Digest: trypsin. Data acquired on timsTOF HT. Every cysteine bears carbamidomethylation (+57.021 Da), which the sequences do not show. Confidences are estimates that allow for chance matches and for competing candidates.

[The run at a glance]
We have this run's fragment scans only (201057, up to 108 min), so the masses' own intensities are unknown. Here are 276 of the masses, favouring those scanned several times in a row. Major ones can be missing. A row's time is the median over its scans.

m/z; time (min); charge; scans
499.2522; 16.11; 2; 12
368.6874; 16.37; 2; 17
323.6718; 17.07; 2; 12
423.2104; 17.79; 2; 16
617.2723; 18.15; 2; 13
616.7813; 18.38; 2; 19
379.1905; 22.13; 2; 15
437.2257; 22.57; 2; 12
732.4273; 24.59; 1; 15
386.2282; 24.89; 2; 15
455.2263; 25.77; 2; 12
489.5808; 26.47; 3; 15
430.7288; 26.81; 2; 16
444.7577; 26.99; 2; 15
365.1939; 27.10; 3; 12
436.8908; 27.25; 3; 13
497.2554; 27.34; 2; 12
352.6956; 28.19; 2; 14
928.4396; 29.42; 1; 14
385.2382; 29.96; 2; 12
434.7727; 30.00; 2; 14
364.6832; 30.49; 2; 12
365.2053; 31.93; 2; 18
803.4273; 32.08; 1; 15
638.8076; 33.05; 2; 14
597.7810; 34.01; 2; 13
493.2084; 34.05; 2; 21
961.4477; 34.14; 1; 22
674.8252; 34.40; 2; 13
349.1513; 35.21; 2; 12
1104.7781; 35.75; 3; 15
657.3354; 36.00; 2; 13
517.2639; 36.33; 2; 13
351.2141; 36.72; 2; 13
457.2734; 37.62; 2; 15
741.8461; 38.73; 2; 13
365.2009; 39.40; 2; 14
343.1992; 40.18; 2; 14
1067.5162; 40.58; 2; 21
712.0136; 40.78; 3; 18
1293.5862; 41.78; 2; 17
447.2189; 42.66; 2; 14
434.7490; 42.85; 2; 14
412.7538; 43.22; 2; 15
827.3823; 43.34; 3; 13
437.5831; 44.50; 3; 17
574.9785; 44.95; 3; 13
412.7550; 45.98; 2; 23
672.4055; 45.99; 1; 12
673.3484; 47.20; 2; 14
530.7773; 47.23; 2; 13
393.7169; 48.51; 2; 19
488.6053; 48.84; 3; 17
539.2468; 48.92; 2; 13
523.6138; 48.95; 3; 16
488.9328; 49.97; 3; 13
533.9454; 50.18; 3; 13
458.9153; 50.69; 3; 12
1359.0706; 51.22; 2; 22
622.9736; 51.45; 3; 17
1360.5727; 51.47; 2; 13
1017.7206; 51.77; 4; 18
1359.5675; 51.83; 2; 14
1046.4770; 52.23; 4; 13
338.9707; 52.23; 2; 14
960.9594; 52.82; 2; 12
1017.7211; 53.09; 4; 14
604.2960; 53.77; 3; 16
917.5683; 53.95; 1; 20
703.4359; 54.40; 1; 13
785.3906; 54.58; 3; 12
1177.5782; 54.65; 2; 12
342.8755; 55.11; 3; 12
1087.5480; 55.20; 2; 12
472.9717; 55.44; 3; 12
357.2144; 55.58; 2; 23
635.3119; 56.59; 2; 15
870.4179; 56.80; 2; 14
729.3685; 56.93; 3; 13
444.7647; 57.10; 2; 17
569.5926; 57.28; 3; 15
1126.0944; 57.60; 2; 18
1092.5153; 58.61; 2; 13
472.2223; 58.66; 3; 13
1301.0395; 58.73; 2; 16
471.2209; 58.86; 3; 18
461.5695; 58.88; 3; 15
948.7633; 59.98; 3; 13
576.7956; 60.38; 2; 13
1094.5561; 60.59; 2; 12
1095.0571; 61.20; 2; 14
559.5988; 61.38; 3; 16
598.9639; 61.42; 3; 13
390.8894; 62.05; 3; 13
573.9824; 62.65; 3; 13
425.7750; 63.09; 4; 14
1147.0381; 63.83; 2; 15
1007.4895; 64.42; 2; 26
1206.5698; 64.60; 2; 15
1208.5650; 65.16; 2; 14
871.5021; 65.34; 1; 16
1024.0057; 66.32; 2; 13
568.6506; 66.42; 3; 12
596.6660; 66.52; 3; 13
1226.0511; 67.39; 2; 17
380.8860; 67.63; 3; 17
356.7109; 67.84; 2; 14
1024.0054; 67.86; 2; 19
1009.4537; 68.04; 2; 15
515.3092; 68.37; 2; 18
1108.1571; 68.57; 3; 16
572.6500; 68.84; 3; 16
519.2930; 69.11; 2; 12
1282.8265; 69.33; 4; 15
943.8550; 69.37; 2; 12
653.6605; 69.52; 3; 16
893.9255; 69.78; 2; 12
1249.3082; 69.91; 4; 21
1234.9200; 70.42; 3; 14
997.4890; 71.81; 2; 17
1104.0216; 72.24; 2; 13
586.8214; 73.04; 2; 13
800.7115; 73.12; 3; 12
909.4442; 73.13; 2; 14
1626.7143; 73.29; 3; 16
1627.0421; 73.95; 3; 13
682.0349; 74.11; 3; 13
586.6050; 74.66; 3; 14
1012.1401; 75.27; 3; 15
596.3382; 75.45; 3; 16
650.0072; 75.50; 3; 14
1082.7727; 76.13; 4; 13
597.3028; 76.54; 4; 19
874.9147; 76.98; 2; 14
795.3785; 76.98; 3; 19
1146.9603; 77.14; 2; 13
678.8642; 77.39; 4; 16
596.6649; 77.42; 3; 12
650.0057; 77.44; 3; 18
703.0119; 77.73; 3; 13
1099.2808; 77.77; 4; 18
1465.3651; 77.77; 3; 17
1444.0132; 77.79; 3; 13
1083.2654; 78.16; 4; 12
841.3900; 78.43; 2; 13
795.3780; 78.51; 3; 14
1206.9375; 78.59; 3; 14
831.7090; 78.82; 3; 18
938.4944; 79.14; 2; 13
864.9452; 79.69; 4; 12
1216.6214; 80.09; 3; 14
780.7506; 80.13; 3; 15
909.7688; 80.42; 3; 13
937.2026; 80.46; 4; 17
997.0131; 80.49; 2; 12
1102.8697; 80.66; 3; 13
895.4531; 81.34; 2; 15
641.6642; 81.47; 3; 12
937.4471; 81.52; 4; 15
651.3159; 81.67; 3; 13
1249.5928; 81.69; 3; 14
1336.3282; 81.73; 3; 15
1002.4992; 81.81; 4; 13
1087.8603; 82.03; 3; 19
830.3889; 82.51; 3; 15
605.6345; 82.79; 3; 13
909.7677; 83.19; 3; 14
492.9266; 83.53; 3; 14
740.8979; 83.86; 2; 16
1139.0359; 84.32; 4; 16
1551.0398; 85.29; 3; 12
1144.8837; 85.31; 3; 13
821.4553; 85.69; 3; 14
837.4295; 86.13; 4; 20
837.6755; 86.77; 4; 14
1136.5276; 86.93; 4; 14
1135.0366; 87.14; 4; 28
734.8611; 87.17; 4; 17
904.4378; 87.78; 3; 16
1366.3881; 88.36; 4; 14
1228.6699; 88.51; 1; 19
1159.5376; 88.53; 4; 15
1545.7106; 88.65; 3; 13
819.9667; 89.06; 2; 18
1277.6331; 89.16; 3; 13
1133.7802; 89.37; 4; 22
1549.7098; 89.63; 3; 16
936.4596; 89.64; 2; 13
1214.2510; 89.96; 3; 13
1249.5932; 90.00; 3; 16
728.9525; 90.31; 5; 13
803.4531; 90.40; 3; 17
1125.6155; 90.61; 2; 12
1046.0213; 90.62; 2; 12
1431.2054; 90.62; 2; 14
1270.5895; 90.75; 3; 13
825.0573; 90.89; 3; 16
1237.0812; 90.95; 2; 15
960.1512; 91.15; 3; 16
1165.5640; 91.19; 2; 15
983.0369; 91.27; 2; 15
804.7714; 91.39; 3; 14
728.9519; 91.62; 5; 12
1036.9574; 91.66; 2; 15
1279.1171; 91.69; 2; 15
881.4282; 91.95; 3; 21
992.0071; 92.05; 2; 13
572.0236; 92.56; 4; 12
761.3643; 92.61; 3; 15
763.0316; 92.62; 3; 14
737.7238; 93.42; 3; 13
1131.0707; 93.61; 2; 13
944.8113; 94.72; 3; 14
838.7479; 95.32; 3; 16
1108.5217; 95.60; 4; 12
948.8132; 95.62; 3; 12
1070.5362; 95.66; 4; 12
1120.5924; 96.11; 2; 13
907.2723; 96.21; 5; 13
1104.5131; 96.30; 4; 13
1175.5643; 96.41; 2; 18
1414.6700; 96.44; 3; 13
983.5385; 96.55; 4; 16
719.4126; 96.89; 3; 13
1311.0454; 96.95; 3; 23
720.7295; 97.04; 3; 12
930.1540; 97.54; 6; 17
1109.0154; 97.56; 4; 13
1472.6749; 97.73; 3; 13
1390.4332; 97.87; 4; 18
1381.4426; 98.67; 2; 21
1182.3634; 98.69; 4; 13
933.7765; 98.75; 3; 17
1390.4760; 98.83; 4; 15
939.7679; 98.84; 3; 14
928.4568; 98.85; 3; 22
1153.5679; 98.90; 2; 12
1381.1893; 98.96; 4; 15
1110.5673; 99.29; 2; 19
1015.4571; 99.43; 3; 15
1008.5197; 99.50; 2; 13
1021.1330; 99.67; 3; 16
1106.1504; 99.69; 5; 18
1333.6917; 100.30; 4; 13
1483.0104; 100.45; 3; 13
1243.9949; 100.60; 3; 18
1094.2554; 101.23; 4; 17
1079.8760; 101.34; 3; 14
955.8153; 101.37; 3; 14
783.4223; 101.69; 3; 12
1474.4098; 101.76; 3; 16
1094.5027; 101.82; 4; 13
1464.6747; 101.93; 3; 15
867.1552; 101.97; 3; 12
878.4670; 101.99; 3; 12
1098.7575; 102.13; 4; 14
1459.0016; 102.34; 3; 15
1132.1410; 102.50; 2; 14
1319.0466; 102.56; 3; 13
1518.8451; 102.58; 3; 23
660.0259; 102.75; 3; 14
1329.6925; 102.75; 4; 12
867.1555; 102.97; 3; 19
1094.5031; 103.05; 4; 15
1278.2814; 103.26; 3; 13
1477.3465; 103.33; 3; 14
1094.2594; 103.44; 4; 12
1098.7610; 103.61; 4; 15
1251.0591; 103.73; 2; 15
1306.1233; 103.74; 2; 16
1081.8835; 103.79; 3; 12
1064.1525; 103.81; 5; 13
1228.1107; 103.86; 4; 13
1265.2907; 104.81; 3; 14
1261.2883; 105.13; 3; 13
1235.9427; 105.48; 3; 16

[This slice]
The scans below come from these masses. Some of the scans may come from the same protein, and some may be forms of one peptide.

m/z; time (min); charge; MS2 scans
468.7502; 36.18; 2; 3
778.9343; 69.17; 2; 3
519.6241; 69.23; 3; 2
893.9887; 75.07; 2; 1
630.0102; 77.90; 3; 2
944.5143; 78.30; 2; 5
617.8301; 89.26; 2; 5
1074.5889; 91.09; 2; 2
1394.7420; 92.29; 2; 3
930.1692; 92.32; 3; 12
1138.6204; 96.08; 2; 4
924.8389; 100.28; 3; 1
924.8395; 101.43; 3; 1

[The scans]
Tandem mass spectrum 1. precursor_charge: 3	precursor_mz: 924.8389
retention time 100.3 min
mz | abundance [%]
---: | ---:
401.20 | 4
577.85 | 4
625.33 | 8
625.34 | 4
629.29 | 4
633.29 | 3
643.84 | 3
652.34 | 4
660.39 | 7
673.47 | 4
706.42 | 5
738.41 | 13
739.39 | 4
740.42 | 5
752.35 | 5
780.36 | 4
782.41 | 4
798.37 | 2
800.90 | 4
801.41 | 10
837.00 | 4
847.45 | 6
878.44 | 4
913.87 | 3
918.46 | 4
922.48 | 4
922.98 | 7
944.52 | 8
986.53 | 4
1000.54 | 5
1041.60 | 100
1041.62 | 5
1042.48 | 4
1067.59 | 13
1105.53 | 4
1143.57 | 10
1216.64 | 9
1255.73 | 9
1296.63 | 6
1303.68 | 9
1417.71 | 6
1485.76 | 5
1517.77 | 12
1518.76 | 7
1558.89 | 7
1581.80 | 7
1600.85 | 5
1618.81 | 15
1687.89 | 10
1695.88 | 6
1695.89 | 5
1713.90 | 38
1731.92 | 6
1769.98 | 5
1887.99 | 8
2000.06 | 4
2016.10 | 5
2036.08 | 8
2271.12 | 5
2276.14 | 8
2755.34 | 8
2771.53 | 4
Ion assignments: {"660.39": "y6", "944.52": "y10", "1041.60": "y11 +P", "577.85": "y12²⁺ +I", "1255.73": "y13 +T", "1687.89": "y17", "1887.99": "y19 +TV", "625.33": "b7", "738.41": "b8 +I", "986.53": "b10 +FT", "1216.64": "b12 +VM", "1303.68": "b13 +S", "1517.77": "b15 +DV", "1618.81": "b16 +T", "1731.92": "b17 +I", "1067.59": "b11-H2O", "1713.90": "b17-H2O", "401.20": "internal ATID"}
Shortlist:
1. VQTPAGAIFTVMSDVTIPAGGVATIDIK: 90%
Source protein: Baseplate protein J-like barrel domain-containing protein (A0A6M4B7M4, Pseudomonas phage Epa15)

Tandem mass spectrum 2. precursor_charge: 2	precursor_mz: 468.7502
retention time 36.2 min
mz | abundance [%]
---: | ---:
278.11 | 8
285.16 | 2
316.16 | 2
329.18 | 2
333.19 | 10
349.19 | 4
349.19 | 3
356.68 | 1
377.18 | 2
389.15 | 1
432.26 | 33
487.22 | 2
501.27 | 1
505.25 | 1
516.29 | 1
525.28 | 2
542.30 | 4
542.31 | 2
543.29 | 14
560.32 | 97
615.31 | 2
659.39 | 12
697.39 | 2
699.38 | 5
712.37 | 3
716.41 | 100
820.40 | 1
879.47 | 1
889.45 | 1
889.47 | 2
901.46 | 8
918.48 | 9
Ion assignments: {"333.19": "y3 +TGR", "432.26": "y4 +V", "560.32": "y5 +Q", "659.39": "y6 +V", "716.41": "y7 +G", "879.47": "y8 +Y", "278.11": "b3 +GYG", "377.18": "b4 +V", "316.16": "y3-NH3", "542.30": "y5-H2O", "543.29": "y5-NH3", "699.38": "y7-NH3", "349.19": "a4", "285.16": "internal GVQ"}
Shortlist:
1. GYGVQVTGR: 99%
Source protein: Baseplate protein J-like barrel domain-containing protein (A0A6M4B7M4, Pseudomonas phage Epa15)

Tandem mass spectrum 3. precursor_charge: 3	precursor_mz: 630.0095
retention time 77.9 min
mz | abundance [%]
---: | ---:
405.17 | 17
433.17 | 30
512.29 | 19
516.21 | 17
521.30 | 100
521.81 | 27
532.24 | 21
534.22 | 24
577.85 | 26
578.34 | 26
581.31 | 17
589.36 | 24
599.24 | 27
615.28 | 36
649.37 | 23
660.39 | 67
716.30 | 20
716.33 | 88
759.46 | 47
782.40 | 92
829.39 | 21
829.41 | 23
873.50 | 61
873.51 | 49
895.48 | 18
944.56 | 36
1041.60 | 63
Relative to scan 1, this peptide measures about 884.49 Da lighter. Shared peaks include scan 1's y6, y11 and y12²⁺.
Ion assignments: {"589.36": "y5", "660.39": "y6 +A", "759.46": "y7 +V", "873.50": "y9 +GG", "944.56": "y10 +A", "1041.60": "y11 +P", "521.30": "y11²⁺", "577.85": "y12²⁺ +I", "534.22": "b5", "512.29": "y11-H2O²⁺", "516.21": "b5-H2O", "615.28": "b6-H2O", "716.33": "b7-H2O", "829.41": "b8-H2O", "433.17": "internal VMSD"}
Shortlist:
1. TVMSDVTIPAGGVATIDIK: 90%
Source protein: Baseplate protein J-like barrel domain-containing protein (A0A6M4B7M4, Pseudomonas phage Epa15)

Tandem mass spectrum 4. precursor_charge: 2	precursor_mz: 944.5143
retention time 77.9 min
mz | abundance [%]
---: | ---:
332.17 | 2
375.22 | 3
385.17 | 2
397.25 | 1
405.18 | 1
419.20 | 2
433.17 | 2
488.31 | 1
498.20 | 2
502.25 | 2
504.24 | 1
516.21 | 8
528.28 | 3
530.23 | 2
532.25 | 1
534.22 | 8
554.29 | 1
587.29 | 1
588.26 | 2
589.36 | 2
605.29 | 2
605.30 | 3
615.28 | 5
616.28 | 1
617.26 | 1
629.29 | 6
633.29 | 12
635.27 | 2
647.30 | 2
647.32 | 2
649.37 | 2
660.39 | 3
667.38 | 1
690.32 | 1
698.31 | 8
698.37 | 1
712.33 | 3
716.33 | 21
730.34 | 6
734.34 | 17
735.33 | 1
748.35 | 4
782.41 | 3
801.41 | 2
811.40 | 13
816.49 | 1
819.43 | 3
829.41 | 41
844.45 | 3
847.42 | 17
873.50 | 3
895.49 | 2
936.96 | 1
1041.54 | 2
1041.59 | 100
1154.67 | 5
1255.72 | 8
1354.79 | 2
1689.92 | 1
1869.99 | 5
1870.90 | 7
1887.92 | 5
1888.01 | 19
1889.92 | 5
The same neutral mass as scan 3, at another charge and at about the same time. Recurring here: that scan's b5, y5, y6, y9 and y11.
Ion assignments: {"375.22": "y3 +DIK", "488.31": "y4 +I", "589.36": "y5 +T", "660.39": "y6 +A", "816.49": "y8 +GV", "873.50": "y9 +G", "1041.59": "y11 +PA", "1154.67": "y12 +I", "1255.72": "y13 +T", "1354.79": "y14 +V", "844.45": "y17²⁺ +MSD", "332.17": "b3 +TVM", "419.20": "b4 +S", "534.22": "b5 +D", "633.29": "b6 +V", "734.34": "b7 +T", "847.42": "b8 +I", "516.21": "b5-H2O", "615.28": "b6-H2O", "716.33": "b7-H2O", "829.41": "b8-H2O", "605.30": "a6", "819.43": "a8", "1888.01": "p", "433.17": "internal VMSD"}
Shortlist:
1. TVMSDVTIPAGGVATIDIK: 99%
Source protein: Baseplate protein J-like barrel domain-containing protein (A0A6M4B7M4, Pseudomonas phage Epa15)

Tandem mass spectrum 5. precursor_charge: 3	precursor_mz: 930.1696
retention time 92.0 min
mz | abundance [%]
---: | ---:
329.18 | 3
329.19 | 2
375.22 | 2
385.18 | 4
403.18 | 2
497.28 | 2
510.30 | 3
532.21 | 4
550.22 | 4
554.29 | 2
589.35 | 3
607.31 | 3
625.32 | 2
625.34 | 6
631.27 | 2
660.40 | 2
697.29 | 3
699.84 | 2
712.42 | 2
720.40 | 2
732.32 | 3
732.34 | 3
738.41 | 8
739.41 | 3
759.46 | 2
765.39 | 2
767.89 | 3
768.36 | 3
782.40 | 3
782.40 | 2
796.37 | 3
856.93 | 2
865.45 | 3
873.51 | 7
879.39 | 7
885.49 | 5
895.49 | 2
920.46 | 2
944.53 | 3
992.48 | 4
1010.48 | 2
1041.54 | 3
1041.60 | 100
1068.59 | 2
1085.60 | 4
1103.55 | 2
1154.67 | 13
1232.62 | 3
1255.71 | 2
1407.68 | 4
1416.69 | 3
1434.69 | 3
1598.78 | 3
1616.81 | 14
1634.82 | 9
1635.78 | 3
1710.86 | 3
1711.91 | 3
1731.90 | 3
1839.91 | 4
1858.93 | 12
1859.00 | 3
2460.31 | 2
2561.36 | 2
Against scan 1, this peptide measures about 15.99 Da heavier. The peaks in common include scan 1's b7, b8, y6, y10, y11 and y13. Moved by the same mass: that scan's b12 to 1232.62, b16 to 1634.82.
Ion assignments: {"375.22": "y3 +DIK", "589.35": "y5 +TI", "660.40": "y6 +A", "759.46": "y7 +V", "873.51": "y9 +GG", "944.53": "y10 +A", "1041.60": "y11 +P", "1154.67": "y12 +I", "1255.71": "y13 +T", "2460.31": "y25", "2561.36": "y26 +T", "329.18": "b3 +VQT", "497.28": "b5 +PA", "554.29": "b6 +G", "625.34": "b7 +A", "738.41": "b8 +I", "885.49": "b9 +F", "1085.60": "b11 +TV", "1232.62": "b12 +M[Oxidation]", "1434.69": "b14 +SD", "1634.82": "b16 +VT", "607.31": "b7-H2O", "720.40": "b8-H2O", "1068.59": "b11-NH3", "1416.69": "b14-H2O", "1616.81": "b16-H2O", "403.18": "internal SDVT"}
Shortlist:
1. VQTPAGAIFTVM[Oxidation]SDVTIPAGGVATIDIK: 99%
Source protein: Baseplate protein J-like barrel domain-containing protein (A0A6M4B7M4, Pseudomonas phage Epa15)

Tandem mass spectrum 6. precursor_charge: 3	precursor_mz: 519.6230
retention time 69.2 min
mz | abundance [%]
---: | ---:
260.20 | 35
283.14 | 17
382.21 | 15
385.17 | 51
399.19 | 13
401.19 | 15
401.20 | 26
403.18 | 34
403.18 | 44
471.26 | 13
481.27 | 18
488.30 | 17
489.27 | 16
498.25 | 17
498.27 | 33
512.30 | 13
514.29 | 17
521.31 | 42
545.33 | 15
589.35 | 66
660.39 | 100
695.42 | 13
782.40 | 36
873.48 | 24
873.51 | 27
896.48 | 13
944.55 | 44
Compared with scan 3, the neutral mass is about 331.16 Da lighter. Recurring here: that scan's y5, y6, y9, y10 and y11²⁺.
Ion assignments: {"260.20": "y2 +IK", "488.30": "y4 +ID", "589.35": "y5 +T", "660.39": "y6 +A", "873.51": "y9 +GGV", "944.55": "y10 +A", "521.31": "y11²⁺ +P", "403.18": "b4", "512.30": "y11-H2O²⁺", "385.17": "b4-H2O", "498.25": "b5-H2O", "283.14": "internal PAGG", "382.21": "internal PAGGV", "401.20": "internal ATID"}
Shortlist:
1. SDVTIPAGGVATIDIK: 99%
Source protein: Baseplate protein J-like barrel domain-containing protein (A0A6M4B7M4, Pseudomonas phage Epa15)

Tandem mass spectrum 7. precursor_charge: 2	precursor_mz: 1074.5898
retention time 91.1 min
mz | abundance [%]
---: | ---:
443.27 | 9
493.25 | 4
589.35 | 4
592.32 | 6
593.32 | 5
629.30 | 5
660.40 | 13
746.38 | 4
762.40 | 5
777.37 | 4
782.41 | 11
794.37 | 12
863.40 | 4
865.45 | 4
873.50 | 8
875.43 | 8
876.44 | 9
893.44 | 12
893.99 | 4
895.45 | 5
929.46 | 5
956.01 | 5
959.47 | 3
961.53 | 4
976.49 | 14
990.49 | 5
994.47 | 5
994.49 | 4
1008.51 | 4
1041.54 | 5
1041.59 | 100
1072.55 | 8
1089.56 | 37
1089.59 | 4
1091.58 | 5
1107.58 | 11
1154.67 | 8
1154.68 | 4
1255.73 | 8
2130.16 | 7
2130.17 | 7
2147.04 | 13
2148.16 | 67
Against scan 4, the neutral mass is about 260.15 Da heavier. Recurring here: scan 4's y5, y6, y9, y11, y12 and y13. Shifted by that mass: that scan's b3 to 592.32 (b5 here), b5 to 794.37 (b7 here), b6 to 893.44 (b8 here), b7 to 994.49 (b9 here), b8 to 1107.58 (b10 here).
Ion assignments: {"589.35": "y5", "660.40": "y6 +A", "873.50": "y9 +GGV", "1041.59": "y11 +PA", "1154.68": "y12 +I", "1255.73": "y13 +T", "893.99": "y18²⁺", "592.32": "b5", "794.37": "b7 +SD", "893.44": "b8 +V", "994.49": "b9 +T", "1107.58": "b10 +I", "443.27": "b4-H2O", "875.43": "b8-H2O", "976.49": "b9-H2O", "1089.56": "b10-H2O", "865.45": "a8", "2148.16": "p", "876.44": "b8-H2O 13C"}
Shortlist:
1. IFTVMSDVTIPAGGVATIDIK: 90%
Source protein: Baseplate protein J-like barrel domain-containing protein (A0A6M4B7M4, Pseudomonas phage Epa15)

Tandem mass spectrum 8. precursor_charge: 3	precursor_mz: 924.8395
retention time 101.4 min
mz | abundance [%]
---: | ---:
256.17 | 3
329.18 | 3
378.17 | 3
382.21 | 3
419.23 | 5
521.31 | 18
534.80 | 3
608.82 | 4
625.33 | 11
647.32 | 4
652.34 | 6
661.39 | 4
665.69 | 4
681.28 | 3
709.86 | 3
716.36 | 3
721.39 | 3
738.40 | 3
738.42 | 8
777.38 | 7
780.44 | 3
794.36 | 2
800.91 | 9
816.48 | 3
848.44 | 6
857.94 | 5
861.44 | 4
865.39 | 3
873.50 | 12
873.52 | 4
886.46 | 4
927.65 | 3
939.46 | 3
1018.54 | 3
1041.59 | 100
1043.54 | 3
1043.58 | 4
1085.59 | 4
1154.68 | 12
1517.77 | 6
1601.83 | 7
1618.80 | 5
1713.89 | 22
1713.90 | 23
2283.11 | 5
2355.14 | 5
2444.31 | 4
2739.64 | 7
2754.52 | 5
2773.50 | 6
The same precursor as scan 1. The peaks in common include scan 1's b7, b8, b15, b16 and y11.
Ion assignments: {"816.48": "y8", "873.50": "y9 +G", "1041.59": "y11 +PA", "521.31": "y11²⁺", "1154.68": "y12 +I", "2444.31": "y25", "329.18": "b3 +VQT", "625.33": "b7", "738.42": "b8 +I", "1085.59": "b11 +FTV", "1517.77": "b15", "1618.80": "b16 +T", "721.39": "b8-NH3", "1713.89": "b17-H2O", "382.21": "internal PAGGV"}
Shortlist:
1. VQTPAGAIFTVMSDVTIPAGGVATIDIK: 90%
Source protein: Baseplate protein J-like barrel domain-containing protein (A0A6M4B7M4, Pseudomonas phage Epa15)

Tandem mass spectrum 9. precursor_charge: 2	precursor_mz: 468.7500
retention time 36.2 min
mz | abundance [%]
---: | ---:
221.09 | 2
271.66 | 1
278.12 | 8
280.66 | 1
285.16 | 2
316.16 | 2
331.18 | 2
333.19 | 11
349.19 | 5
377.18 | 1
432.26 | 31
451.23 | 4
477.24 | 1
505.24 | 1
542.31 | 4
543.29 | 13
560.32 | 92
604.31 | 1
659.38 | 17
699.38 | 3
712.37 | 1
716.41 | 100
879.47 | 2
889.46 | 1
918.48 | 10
The same precursor as scan 2 and at about the same time. The peaks in common include scan 2's b3, b4, y3, y4, y5, y6, y7 and y8.
Ion assignments: {"333.19": "y3 +TGR", "432.26": "y4 +V", "560.32": "y5 +Q", "280.66": "y5²⁺", "659.38": "y6 +V", "716.41": "y7 +G", "879.47": "y8 +Y", "221.09": "b2 +GY", "278.12": "b3 +G", "377.18": "b4 +V", "505.24": "b5 +Q", "604.31": "b6 +V", "316.16": "y3-NH3", "542.31": "y5-H2O", "543.29": "y5-NH3", "271.66": "y5-H2O²⁺", "699.38": "y7-NH3", "349.19": "a4", "477.24": "a5", "285.16": "internal GVQ"}
Shortlist:
1. GYGVQVTGR: 99%
Source protein: Baseplate protein J-like barrel domain-containing protein (A0A6M4B7M4, Pseudomonas phage Epa15)

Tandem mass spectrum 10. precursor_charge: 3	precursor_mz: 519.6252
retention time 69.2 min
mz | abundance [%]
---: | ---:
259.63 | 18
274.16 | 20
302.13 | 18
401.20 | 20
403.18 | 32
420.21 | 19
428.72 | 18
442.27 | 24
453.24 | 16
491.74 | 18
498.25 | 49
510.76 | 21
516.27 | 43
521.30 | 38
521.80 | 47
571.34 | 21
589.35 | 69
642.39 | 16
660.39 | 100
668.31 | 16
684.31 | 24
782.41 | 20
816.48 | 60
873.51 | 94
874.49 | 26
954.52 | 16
The same precursor as scan 6 and at about the same time. Recurring here: that scan's b4, y5, y6, y9 and y11²⁺.
Ion assignments: {"589.35": "y5", "660.39": "y6 +A", "816.48": "y8 +GV", "873.51": "y9 +G", "521.30": "y11²⁺ +PA", "302.13": "b3 +SDV", "403.18": "b4 +T", "516.27": "b5 +I", "571.34": "y5-H2O", "642.39": "y6-H2O", "498.25": "b5-H2O", "401.20": "internal ATID", "453.24": "internal PAGGVA", "521.80": "y11²⁺ 13C"}
Shortlist:
1. SDVTIPAGGVATIDIK: 90%
Source protein: Baseplate protein J-like barrel domain-containing protein (A0A6M4B7M4, Pseudomonas phage Epa15)

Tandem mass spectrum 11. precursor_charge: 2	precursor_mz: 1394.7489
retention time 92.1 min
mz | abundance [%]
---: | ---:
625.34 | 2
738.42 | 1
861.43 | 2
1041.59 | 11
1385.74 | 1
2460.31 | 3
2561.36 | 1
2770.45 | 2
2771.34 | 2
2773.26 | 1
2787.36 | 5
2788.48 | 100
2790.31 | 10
The same neutral mass as scan 5, at another charge and at about the same time. Recurring here: that scan's b7, b8, y11, y25 and y26.
Ion assignments: {"1041.59": "y11", "2460.31": "y25", "2561.36": "y26 +T", "625.34": "b7", "738.42": "b8 +I", "1385.74": "p-H2O²⁺", "2788.48": "p"}
Shortlist:
1. VQTPAGAIFTVM[Oxidation]SDVTIPAGGVATIDIK: 60%
2. other: 40%
Source protein: Baseplate protein J-like barrel domain-containing protein (A0A6M4B7M4, Pseudomonas phage Epa15), if the peptide is right

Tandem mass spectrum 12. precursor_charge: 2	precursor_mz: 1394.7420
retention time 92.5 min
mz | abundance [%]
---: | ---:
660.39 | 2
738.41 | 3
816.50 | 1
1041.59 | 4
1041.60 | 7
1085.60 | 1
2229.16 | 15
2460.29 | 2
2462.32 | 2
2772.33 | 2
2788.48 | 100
Same neutral mass as scan 5, at another charge. The peaks in common include that scan's b8, b11, y6, y11 and y25.
Ion assignments: {"660.39": "y6", "1041.60": "y11", "2460.29": "y25", "738.41": "b8", "1085.60": "b11 +FTV", "2788.48": "p"}
Shortlist:
1. VQTPAGAIFTVM[Oxidation]SDVTIPAGGVATIDIK: 60%
2. other: 40%
Source protein: Baseplate protein J-like barrel domain-containing protein (A0A6M4B7M4, Pseudomonas phage Epa15), if the peptide is right

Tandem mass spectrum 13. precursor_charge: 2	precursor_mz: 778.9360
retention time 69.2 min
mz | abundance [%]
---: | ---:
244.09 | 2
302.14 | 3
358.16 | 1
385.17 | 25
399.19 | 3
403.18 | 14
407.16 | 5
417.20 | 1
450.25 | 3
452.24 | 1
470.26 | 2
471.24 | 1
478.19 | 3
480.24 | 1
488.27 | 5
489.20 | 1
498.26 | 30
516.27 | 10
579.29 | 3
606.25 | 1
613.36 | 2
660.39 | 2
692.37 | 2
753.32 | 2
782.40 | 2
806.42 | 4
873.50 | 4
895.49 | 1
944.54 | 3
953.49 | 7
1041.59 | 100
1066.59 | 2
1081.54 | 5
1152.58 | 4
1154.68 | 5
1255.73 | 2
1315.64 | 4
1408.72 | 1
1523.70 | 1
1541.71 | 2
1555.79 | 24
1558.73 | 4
Same neutral mass as scan 10, at another charge and at about the same time. The peaks in common include that scan's b3, b4, b5, y6 and y9.
Ion assignments: {"660.39": "y6", "873.50": "y9 +GGV", "944.54": "y10 +A", "1041.59": "y11 +P", "1154.68": "y12 +I", "1255.73": "y13 +T", "302.14": "b3 +SDV", "403.18": "b4 +T", "516.27": "b5 +I", "385.17": "b4-H2O", "498.26": "b5-H2O", "488.27": "a5"}
Shortlist:
1. SDVTIPAGGVATIDIK: 90%
Source protein: Baseplate protein J-like barrel domain-containing protein (A0A6M4B7M4, Pseudomonas phage Epa15)

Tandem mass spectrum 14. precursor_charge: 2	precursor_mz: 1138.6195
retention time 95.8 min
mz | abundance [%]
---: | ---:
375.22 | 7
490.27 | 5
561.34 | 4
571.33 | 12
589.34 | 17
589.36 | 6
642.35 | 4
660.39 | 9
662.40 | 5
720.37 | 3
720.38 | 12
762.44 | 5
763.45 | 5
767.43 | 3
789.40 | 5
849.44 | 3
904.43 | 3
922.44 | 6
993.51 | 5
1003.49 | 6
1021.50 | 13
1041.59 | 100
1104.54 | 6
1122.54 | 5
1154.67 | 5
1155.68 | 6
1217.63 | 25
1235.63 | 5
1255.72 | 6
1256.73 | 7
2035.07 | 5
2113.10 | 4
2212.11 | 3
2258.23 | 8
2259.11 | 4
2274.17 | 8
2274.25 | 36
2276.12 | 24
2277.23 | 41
Compared with scan 7, this peptide measures about 128.06 Da heavier. The peaks in common include scan 7's y5, y6, y11, y12 and y13. Moved by the same mass: scan 7's b5 to 720.38 (b7 here), b7 to 922.44 (b9 here), b8 to 1021.50 (b10 here), b9 to 1122.54 (b11 here), b10 to 1235.63 (b12 here).
Ion assignments: {"375.22": "y3 +DIK", "589.36": "y5 +TI", "660.39": "y6 +A", "1041.59": "y11", "1154.67": "y12 +I", "1255.72": "y13 +T", "2035.07": "y20", "490.27": "b5", "589.34": "b6 +V", "720.38": "b7 +M", "922.44": "b9 +SD", "1021.50": "b10 +V", "1122.54": "b11 +T", "1235.63": "b12 +I", "571.33": "b6-H2O", "789.40": "b8-H2O", "904.43": "b9-H2O", "1003.49": "b10-H2O", "1104.54": "b11-H2O", "1217.63": "b12-H2O", "561.34": "a6", "993.51": "a10", "1155.68": "y12 13C"}
Shortlist:
1. GAIFTVMSDVTIPAGGVATIDIK: 99%
Source protein: Baseplate protein J-like barrel domain-containing protein (A0A6M4B7M4, Pseudomonas phage Epa15)

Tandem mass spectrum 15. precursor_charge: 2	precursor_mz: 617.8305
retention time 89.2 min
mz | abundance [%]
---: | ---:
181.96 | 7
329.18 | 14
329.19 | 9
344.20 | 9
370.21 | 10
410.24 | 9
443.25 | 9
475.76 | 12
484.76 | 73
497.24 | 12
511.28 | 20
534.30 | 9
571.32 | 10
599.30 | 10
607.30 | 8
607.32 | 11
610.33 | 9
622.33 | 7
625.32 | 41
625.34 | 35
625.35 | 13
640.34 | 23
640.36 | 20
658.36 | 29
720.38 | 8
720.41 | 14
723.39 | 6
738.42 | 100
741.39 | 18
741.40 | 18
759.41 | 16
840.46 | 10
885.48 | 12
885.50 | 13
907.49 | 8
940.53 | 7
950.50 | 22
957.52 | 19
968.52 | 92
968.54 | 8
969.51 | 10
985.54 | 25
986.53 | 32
Against scan 1, this peptide measures about 1537.85 Da lighter. Recurring here: that scan's b7, b8 and b10.
Ion assignments: {"497.24": "y4", "610.33": "y5 +I", "329.18": "b3 +VQT", "625.34": "b7", "738.42": "b8 +I", "885.48": "b9 +F", "986.53": "b10 +T", "720.38": "y7-H2O", "607.32": "b7-H2O", "720.41": "b8-H2O", "968.52": "b10-H2O", "969.51": "b10-NH3", "410.24": "internal PAGAI"}
Shortlist:
1. VQTPAGAIFTVM: 85%
2. other: 15%
Source protein: Baseplate protein J-like barrel domain-containing protein (A0A6M4B7M4, Pseudomonas phage Epa15)

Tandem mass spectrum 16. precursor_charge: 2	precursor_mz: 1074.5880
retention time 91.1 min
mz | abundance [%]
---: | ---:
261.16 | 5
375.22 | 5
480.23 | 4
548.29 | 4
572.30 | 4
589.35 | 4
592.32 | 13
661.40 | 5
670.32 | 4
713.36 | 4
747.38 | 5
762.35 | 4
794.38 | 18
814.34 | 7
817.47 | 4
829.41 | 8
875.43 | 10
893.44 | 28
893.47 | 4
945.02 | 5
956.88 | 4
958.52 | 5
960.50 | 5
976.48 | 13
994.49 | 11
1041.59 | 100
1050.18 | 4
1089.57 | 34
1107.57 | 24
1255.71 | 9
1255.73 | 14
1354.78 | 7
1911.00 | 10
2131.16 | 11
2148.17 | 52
The same precursor as scan 7 and at about the same time. The peaks in common include that scan's b5, b7, b8, b9, b10, y5, y11 and y13.
Ion assignments: {"375.22": "y3 +DIK", "589.35": "y5 +TI", "1041.59": "y11", "1255.73": "y13 +TI", "1354.78": "y14 +V", "261.16": "b2 +IF", "592.32": "b5 +TVM", "794.38": "b7 +SD", "893.44": "b8 +V", "994.49": "b9 +T", "1107.57": "b10 +I", "875.43": "b8-H2O", "976.48": "b9-H2O", "1089.57": "b10-H2O", "2148.17": "p"}
Shortlist:
1. IFTVMSDVTIPAGGVATIDIK: 90%
Source protein: Baseplate protein J-like barrel domain-containing protein (A0A6M4B7M4, Pseudomonas phage Epa15)

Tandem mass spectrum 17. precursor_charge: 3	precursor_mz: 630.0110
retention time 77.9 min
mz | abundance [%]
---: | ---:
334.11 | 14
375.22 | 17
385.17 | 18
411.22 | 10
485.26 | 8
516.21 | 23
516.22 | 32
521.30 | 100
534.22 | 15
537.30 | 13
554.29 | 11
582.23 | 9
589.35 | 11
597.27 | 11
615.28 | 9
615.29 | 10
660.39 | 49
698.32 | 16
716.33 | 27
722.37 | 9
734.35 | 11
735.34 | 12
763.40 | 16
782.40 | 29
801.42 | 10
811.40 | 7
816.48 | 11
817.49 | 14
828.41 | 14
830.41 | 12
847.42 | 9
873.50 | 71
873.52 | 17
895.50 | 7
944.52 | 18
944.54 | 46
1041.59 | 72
Same neutral mass as scan 4, in a different charge state and at about the same time. The peaks in common include that scan's b7, b8, y3, y5, y6, y8, y9 and y11.
Ion assignments: {"375.22": "y3 +DIK", "589.35": "y5 +TI", "660.39": "y6 +A", "816.48": "y8 +GV", "873.50": "y9 +G", "944.54": "y10 +A", "1041.59": "y11 +P", "521.30": "y11²⁺", "534.22": "b5", "734.35": "b7 +VT", "847.42": "b8 +I", "516.22": "b5-H2O", "615.28": "b6-H2O", "716.33": "b7-H2O", "334.11": "internal MSD"}
Shortlist:
1. TVMSDVTIPAGGVATIDIK: 99%
Source protein: Baseplate protein J-like barrel domain-containing protein (A0A6M4B7M4, Pseudomonas phage Epa15)

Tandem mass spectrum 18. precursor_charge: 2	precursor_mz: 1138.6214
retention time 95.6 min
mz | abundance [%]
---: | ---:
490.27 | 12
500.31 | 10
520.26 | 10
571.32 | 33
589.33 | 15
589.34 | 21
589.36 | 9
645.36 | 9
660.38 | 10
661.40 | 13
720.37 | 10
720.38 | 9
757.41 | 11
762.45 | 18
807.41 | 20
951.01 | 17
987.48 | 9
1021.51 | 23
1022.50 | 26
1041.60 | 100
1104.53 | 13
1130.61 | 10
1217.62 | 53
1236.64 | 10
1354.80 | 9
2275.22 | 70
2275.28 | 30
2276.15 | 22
The same precursor as scan 14 and at about the same time. Shared peaks include that scan's b5, b6, b7, b10, y5, y6 and y11.
Ion assignments: {"589.36": "y5", "660.38": "y6 +A", "1041.60": "y11", "1354.80": "y14 +VTI", "490.27": "b5", "589.33": "b6 +V", "720.37": "b7 +M", "807.41": "b8 +S", "1021.51": "b10 +DV", "571.32": "b6-H2O", "1104.53": "b11-H2O", "1217.62": "b12-H2O"}
Shortlist:
1. GAIFTVMSDVTIPAGGVATIDIK: 90%
Source protein: Baseplate protein J-like barrel domain-containing protein (A0A6M4B7M4, Pseudomonas phage Epa15)

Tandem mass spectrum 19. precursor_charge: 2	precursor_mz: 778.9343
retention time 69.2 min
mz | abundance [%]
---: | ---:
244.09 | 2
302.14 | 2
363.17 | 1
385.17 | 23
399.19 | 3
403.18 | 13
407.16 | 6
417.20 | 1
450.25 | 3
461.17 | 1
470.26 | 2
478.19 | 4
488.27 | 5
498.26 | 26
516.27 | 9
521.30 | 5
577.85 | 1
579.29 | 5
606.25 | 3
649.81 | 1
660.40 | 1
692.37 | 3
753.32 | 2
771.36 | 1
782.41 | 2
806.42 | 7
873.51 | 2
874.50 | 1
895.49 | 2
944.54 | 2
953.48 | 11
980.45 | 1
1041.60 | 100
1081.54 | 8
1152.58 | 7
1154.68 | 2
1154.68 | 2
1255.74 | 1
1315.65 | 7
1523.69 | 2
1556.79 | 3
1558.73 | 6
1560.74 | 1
The same neutral mass as scan 10, in a different charge state and at about the same time. Shared peaks include scan 10's b3, b4, b5, y6, y9 and y11²⁺.
Ion assignments: {"660.40": "y6", "873.51": "y9 +GGV", "944.54": "y10 +A", "1041.60": "y11 +P", "521.30": "y11²⁺", "1154.68": "y12 +I", "577.85": "y12²⁺", "1255.74": "y13 +T", "302.14": "b3 +SDV", "403.18": "b4 +T", "516.27": "b5 +I", "385.17": "b4-H2O", "498.26": "b5-H2O", "488.27": "a5"}
Shortlist:
1. SDVTIPAGGVATIDIK: 90%
Source protein: Baseplate protein J-like barrel domain-containing protein (A0A6M4B7M4, Pseudomonas phage Epa15)

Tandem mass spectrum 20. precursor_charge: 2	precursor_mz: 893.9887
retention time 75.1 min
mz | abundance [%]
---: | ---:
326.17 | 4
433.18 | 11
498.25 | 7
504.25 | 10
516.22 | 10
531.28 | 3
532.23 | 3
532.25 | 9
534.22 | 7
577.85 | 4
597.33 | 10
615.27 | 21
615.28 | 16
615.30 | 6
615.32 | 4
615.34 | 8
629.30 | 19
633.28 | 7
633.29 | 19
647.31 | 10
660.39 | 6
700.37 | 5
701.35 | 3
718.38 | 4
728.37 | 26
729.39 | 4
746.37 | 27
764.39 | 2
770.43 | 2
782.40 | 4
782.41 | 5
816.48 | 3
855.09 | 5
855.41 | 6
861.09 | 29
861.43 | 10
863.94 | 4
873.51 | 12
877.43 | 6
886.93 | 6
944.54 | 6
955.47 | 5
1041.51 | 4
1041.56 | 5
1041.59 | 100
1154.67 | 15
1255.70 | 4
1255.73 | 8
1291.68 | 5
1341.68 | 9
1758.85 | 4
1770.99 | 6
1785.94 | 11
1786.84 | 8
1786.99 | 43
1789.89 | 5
Relative to scan 3, this peptide measures about 101.04 Da lighter. Shared peaks include scan 3's y6, y9, y10, y11 and y12²⁺. Shifted by that mass: that scan's b5 to 433.18 (b4 here).
Ion assignments: {"660.39": "y6", "816.48": "y8 +GV", "873.51": "y9 +G", "944.54": "y10 +A", "1041.59": "y11 +P", "1154.67": "y12 +I", "577.85": "y12²⁺", "1255.73": "y13 +T", "433.18": "b4", "532.25": "b5 +V", "633.29": "b6 +T", "746.37": "b7 +I", "770.43": "y16-NH3²⁺", "615.28": "b6-H2O", "728.37": "b7-H2O", "504.25": "a5", "718.38": "a7"}
Shortlist:
1. VMSDVTIPAGGVATIDIK: 90%
Source protein: Baseplate protein J-like barrel domain-containing protein (A0A6M4B7M4, Pseudomonas phage Epa15)

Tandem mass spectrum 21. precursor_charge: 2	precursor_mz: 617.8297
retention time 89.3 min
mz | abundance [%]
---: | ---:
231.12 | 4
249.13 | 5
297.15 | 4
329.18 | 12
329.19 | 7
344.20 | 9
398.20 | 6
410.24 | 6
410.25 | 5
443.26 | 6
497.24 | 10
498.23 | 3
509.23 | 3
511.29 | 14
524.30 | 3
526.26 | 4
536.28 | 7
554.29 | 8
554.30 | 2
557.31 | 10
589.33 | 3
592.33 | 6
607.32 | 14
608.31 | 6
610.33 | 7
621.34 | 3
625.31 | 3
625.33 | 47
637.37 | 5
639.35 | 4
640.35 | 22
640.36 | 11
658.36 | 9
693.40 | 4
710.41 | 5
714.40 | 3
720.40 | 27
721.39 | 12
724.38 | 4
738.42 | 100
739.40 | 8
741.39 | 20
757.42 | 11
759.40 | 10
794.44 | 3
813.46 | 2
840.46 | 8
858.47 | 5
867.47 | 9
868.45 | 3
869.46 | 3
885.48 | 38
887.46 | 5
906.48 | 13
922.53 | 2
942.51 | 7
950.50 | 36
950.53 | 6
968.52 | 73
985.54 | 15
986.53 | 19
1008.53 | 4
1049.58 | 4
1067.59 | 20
Same precursor as scan 15 and at about the same time. Recurring here: scan 15's b3, b7, b8, b9, b10, y4 and y5.
Ion assignments: {"249.13": "y2 +VM", "497.24": "y4 +FT", "610.33": "y5 +I", "906.48": "y9", "329.19": "b3 +VQT", "554.29": "b6 +PAG", "625.33": "b7 +A", "738.42": "b8 +I", "885.48": "b9 +F", "986.53": "b10 +T", "231.12": "y2-H2O", "536.28": "b6-H2O", "607.32": "b7-H2O", "720.40": "b8-H2O", "721.39": "b8-NH3", "867.47": "b9-H2O", "968.52": "b10-H2O", "1067.59": "b11-H2O", "710.41": "a8", "398.20": "internal QTPA", "410.24": "internal PAGAI", "557.31": "internal PAGAIF"}
Shortlist:
1. VQTPAGAIFTVM: 85%
2. QVTPAGAIFTVM: 15%
Source protein: Baseplate protein J-like barrel domain-containing protein (A0A6M4B7M4, Pseudomonas phage Epa15)

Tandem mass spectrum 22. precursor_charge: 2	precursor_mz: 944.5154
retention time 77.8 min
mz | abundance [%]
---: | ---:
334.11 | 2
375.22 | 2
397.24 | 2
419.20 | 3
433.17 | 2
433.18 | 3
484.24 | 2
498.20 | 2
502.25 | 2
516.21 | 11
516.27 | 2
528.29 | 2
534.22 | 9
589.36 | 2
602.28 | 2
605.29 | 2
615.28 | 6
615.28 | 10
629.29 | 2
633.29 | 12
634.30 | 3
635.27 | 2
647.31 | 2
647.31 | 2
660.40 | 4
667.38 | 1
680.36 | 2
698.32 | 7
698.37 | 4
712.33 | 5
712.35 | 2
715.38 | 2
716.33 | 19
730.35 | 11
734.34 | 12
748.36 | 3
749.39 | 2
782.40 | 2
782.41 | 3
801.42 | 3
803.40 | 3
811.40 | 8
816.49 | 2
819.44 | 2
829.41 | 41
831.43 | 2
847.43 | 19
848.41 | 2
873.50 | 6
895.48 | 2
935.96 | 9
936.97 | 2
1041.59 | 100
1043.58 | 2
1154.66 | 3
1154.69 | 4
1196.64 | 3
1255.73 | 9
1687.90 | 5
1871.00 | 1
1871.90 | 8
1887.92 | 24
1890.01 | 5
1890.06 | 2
The same precursor as scan 4 and at about the same time. The peaks in common include scan 4's y3, y5, y6, y8, y9, y11, y12 and y13.
Ion assignments: {"375.22": "y3 +DIK", "589.36": "y5 +TI", "660.40": "y6 +A", "816.49": "y8 +GV", "873.50": "y9 +G", "1041.59": "y11 +PA", "1154.69": "y12 +I", "1255.73": "y13 +T", "1687.90": "y17", "419.20": "b4", "534.22": "b5 +D", "633.29": "b6 +V", "734.34": "b7 +T", "847.43": "b8 +I", "516.21": "b5-H2O", "615.28": "b6-H2O", "716.33": "b7-H2O", "829.41": "b8-H2O", "334.11": "internal MSD"}
Shortlist:
1. TVMSDVTIPAGGVATIDIK: 99%
Source protein: Baseplate protein J-like barrel domain-containing protein (A0A6M4B7M4, Pseudomonas phage Epa15)

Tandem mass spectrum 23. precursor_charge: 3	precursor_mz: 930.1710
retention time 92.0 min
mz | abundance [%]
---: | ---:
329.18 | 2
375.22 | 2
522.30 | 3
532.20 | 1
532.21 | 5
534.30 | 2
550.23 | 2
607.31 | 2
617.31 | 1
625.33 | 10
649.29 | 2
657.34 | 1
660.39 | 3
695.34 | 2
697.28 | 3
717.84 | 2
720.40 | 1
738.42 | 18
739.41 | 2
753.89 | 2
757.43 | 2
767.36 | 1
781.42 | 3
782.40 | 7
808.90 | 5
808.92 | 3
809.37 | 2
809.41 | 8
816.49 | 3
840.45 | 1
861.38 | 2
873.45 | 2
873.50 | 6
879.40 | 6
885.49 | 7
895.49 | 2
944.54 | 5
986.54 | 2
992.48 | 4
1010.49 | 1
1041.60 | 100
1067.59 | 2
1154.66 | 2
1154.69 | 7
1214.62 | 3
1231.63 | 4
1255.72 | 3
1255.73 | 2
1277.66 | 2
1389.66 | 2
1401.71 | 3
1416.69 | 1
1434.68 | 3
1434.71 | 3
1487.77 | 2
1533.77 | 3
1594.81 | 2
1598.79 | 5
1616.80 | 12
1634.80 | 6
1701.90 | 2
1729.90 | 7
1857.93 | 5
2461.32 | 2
The same precursor as scan 5 and at about the same time. Recurring here: scan 5's b16, y3, y6, y9, y10, y11, y12 and y13.
Ion assignments: {"375.22": "y3 +DIK", "660.39": "y6 +ATI", "816.49": "y8 +GV", "873.50": "y9 +G", "944.54": "y10 +A", "1041.60": "y11 +P", "1154.69": "y12 +I", "1255.73": "y13 +T", "329.18": "b3 +VQT", "625.33": "b7", "738.42": "b8 +I", "885.49": "b9 +F", "986.54": "b10 +T", "1434.68": "b14", "1533.77": "b15 +V", "1634.80": "b16 +T", "607.31": "b7-H2O", "720.40": "b8-H2O", "1067.59": "b11-H2O", "1214.62": "b12-H2O", "1416.69": "b14-H2O", "1616.80": "b16-H2O", "1729.90": "b17-H2O"}
Shortlist:
1. VQTPAGAIFTVM[Oxidation]SDVTIPAGGVATIDIK: 99%
Source protein: Baseplate protein J-like barrel domain-containing protein (A0A6M4B7M4, Pseudomonas phage Epa15)

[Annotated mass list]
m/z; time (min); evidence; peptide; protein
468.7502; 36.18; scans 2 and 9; GYGVQVTGR; Baseplate protein J-like barrel domain-containing protein (A0A6M4B7M4)
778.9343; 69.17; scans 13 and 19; SDVTIPAGGVATIDIK; Baseplate protein J-like barrel domain-containing protein (A0A6M4B7M4)
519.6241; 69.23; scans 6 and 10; SDVTIPAGGVATIDIK; Baseplate protein J-like barrel domain-containing protein (A0A6M4B7M4)
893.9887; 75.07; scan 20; VMSDVTIPAGGVATIDIK; Baseplate protein J-like barrel domain-containing protein (A0A6M4B7M4)
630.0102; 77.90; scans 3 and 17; TVMSDVTIPAGGVATIDIK; Baseplate protein J-like barrel domain-containing protein (A0A6M4B7M4)
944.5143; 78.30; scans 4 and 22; TVMSDVTIPAGGVATIDIK; Baseplate protein J-like barrel domain-containing protein (A0A6M4B7M4)
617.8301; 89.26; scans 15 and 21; VQTPAGAIFTVM; Baseplate protein J-like barrel domain-containing protein (A0A6M4B7M4)
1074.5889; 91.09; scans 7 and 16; IFTVMSDVTIPAGGVATIDIK; Baseplate protein J-like barrel domain-containing protein (A0A6M4B7M4)
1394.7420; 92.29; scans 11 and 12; VQTPAGAIFTVM[Oxidation]SDVTIPAGGVATIDIK (uncertain); Baseplate protein J-like barrel domain-containing protein (A0A6M4B7M4), if the peptide is right
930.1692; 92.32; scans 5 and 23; VQTPAGAIFTVM[Oxidation]SDVTIPAGGVATIDIK; Baseplate protein J-like barrel domain-containing protein (A0A6M4B7M4)
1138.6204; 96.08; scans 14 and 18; GAIFTVMSDVTIPAGGVATIDIK; Baseplate protein J-like barrel domain-containing protein (A0A6M4B7M4)
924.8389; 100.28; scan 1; VQTPAGAIFTVMSDVTIPAGGVATIDIK; Baseplate protein J-like barrel domain-containing protein (A0A6M4B7M4)
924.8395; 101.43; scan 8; VQTPAGAIFTVMSDVTIPAGGVATIDIK; Baseplate protein J-like barrel domain-containing protein (A0A6M4B7M4)

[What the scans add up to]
- Scans 1, 2, 3, 4, 5, 6, 7, 8, 9, 10, 13, 14, 15, 16, 17, 18, 19, 20, 21, 22 and 23: 8 peptides of Baseplate protein J-like barrel domain-containing protein (A0A6M4B7M4, Pseudomonas phage Epa15). These scans cover residues 98-106 and 117-144 of its 417 residues. Scans 11 and 12 may belong here too.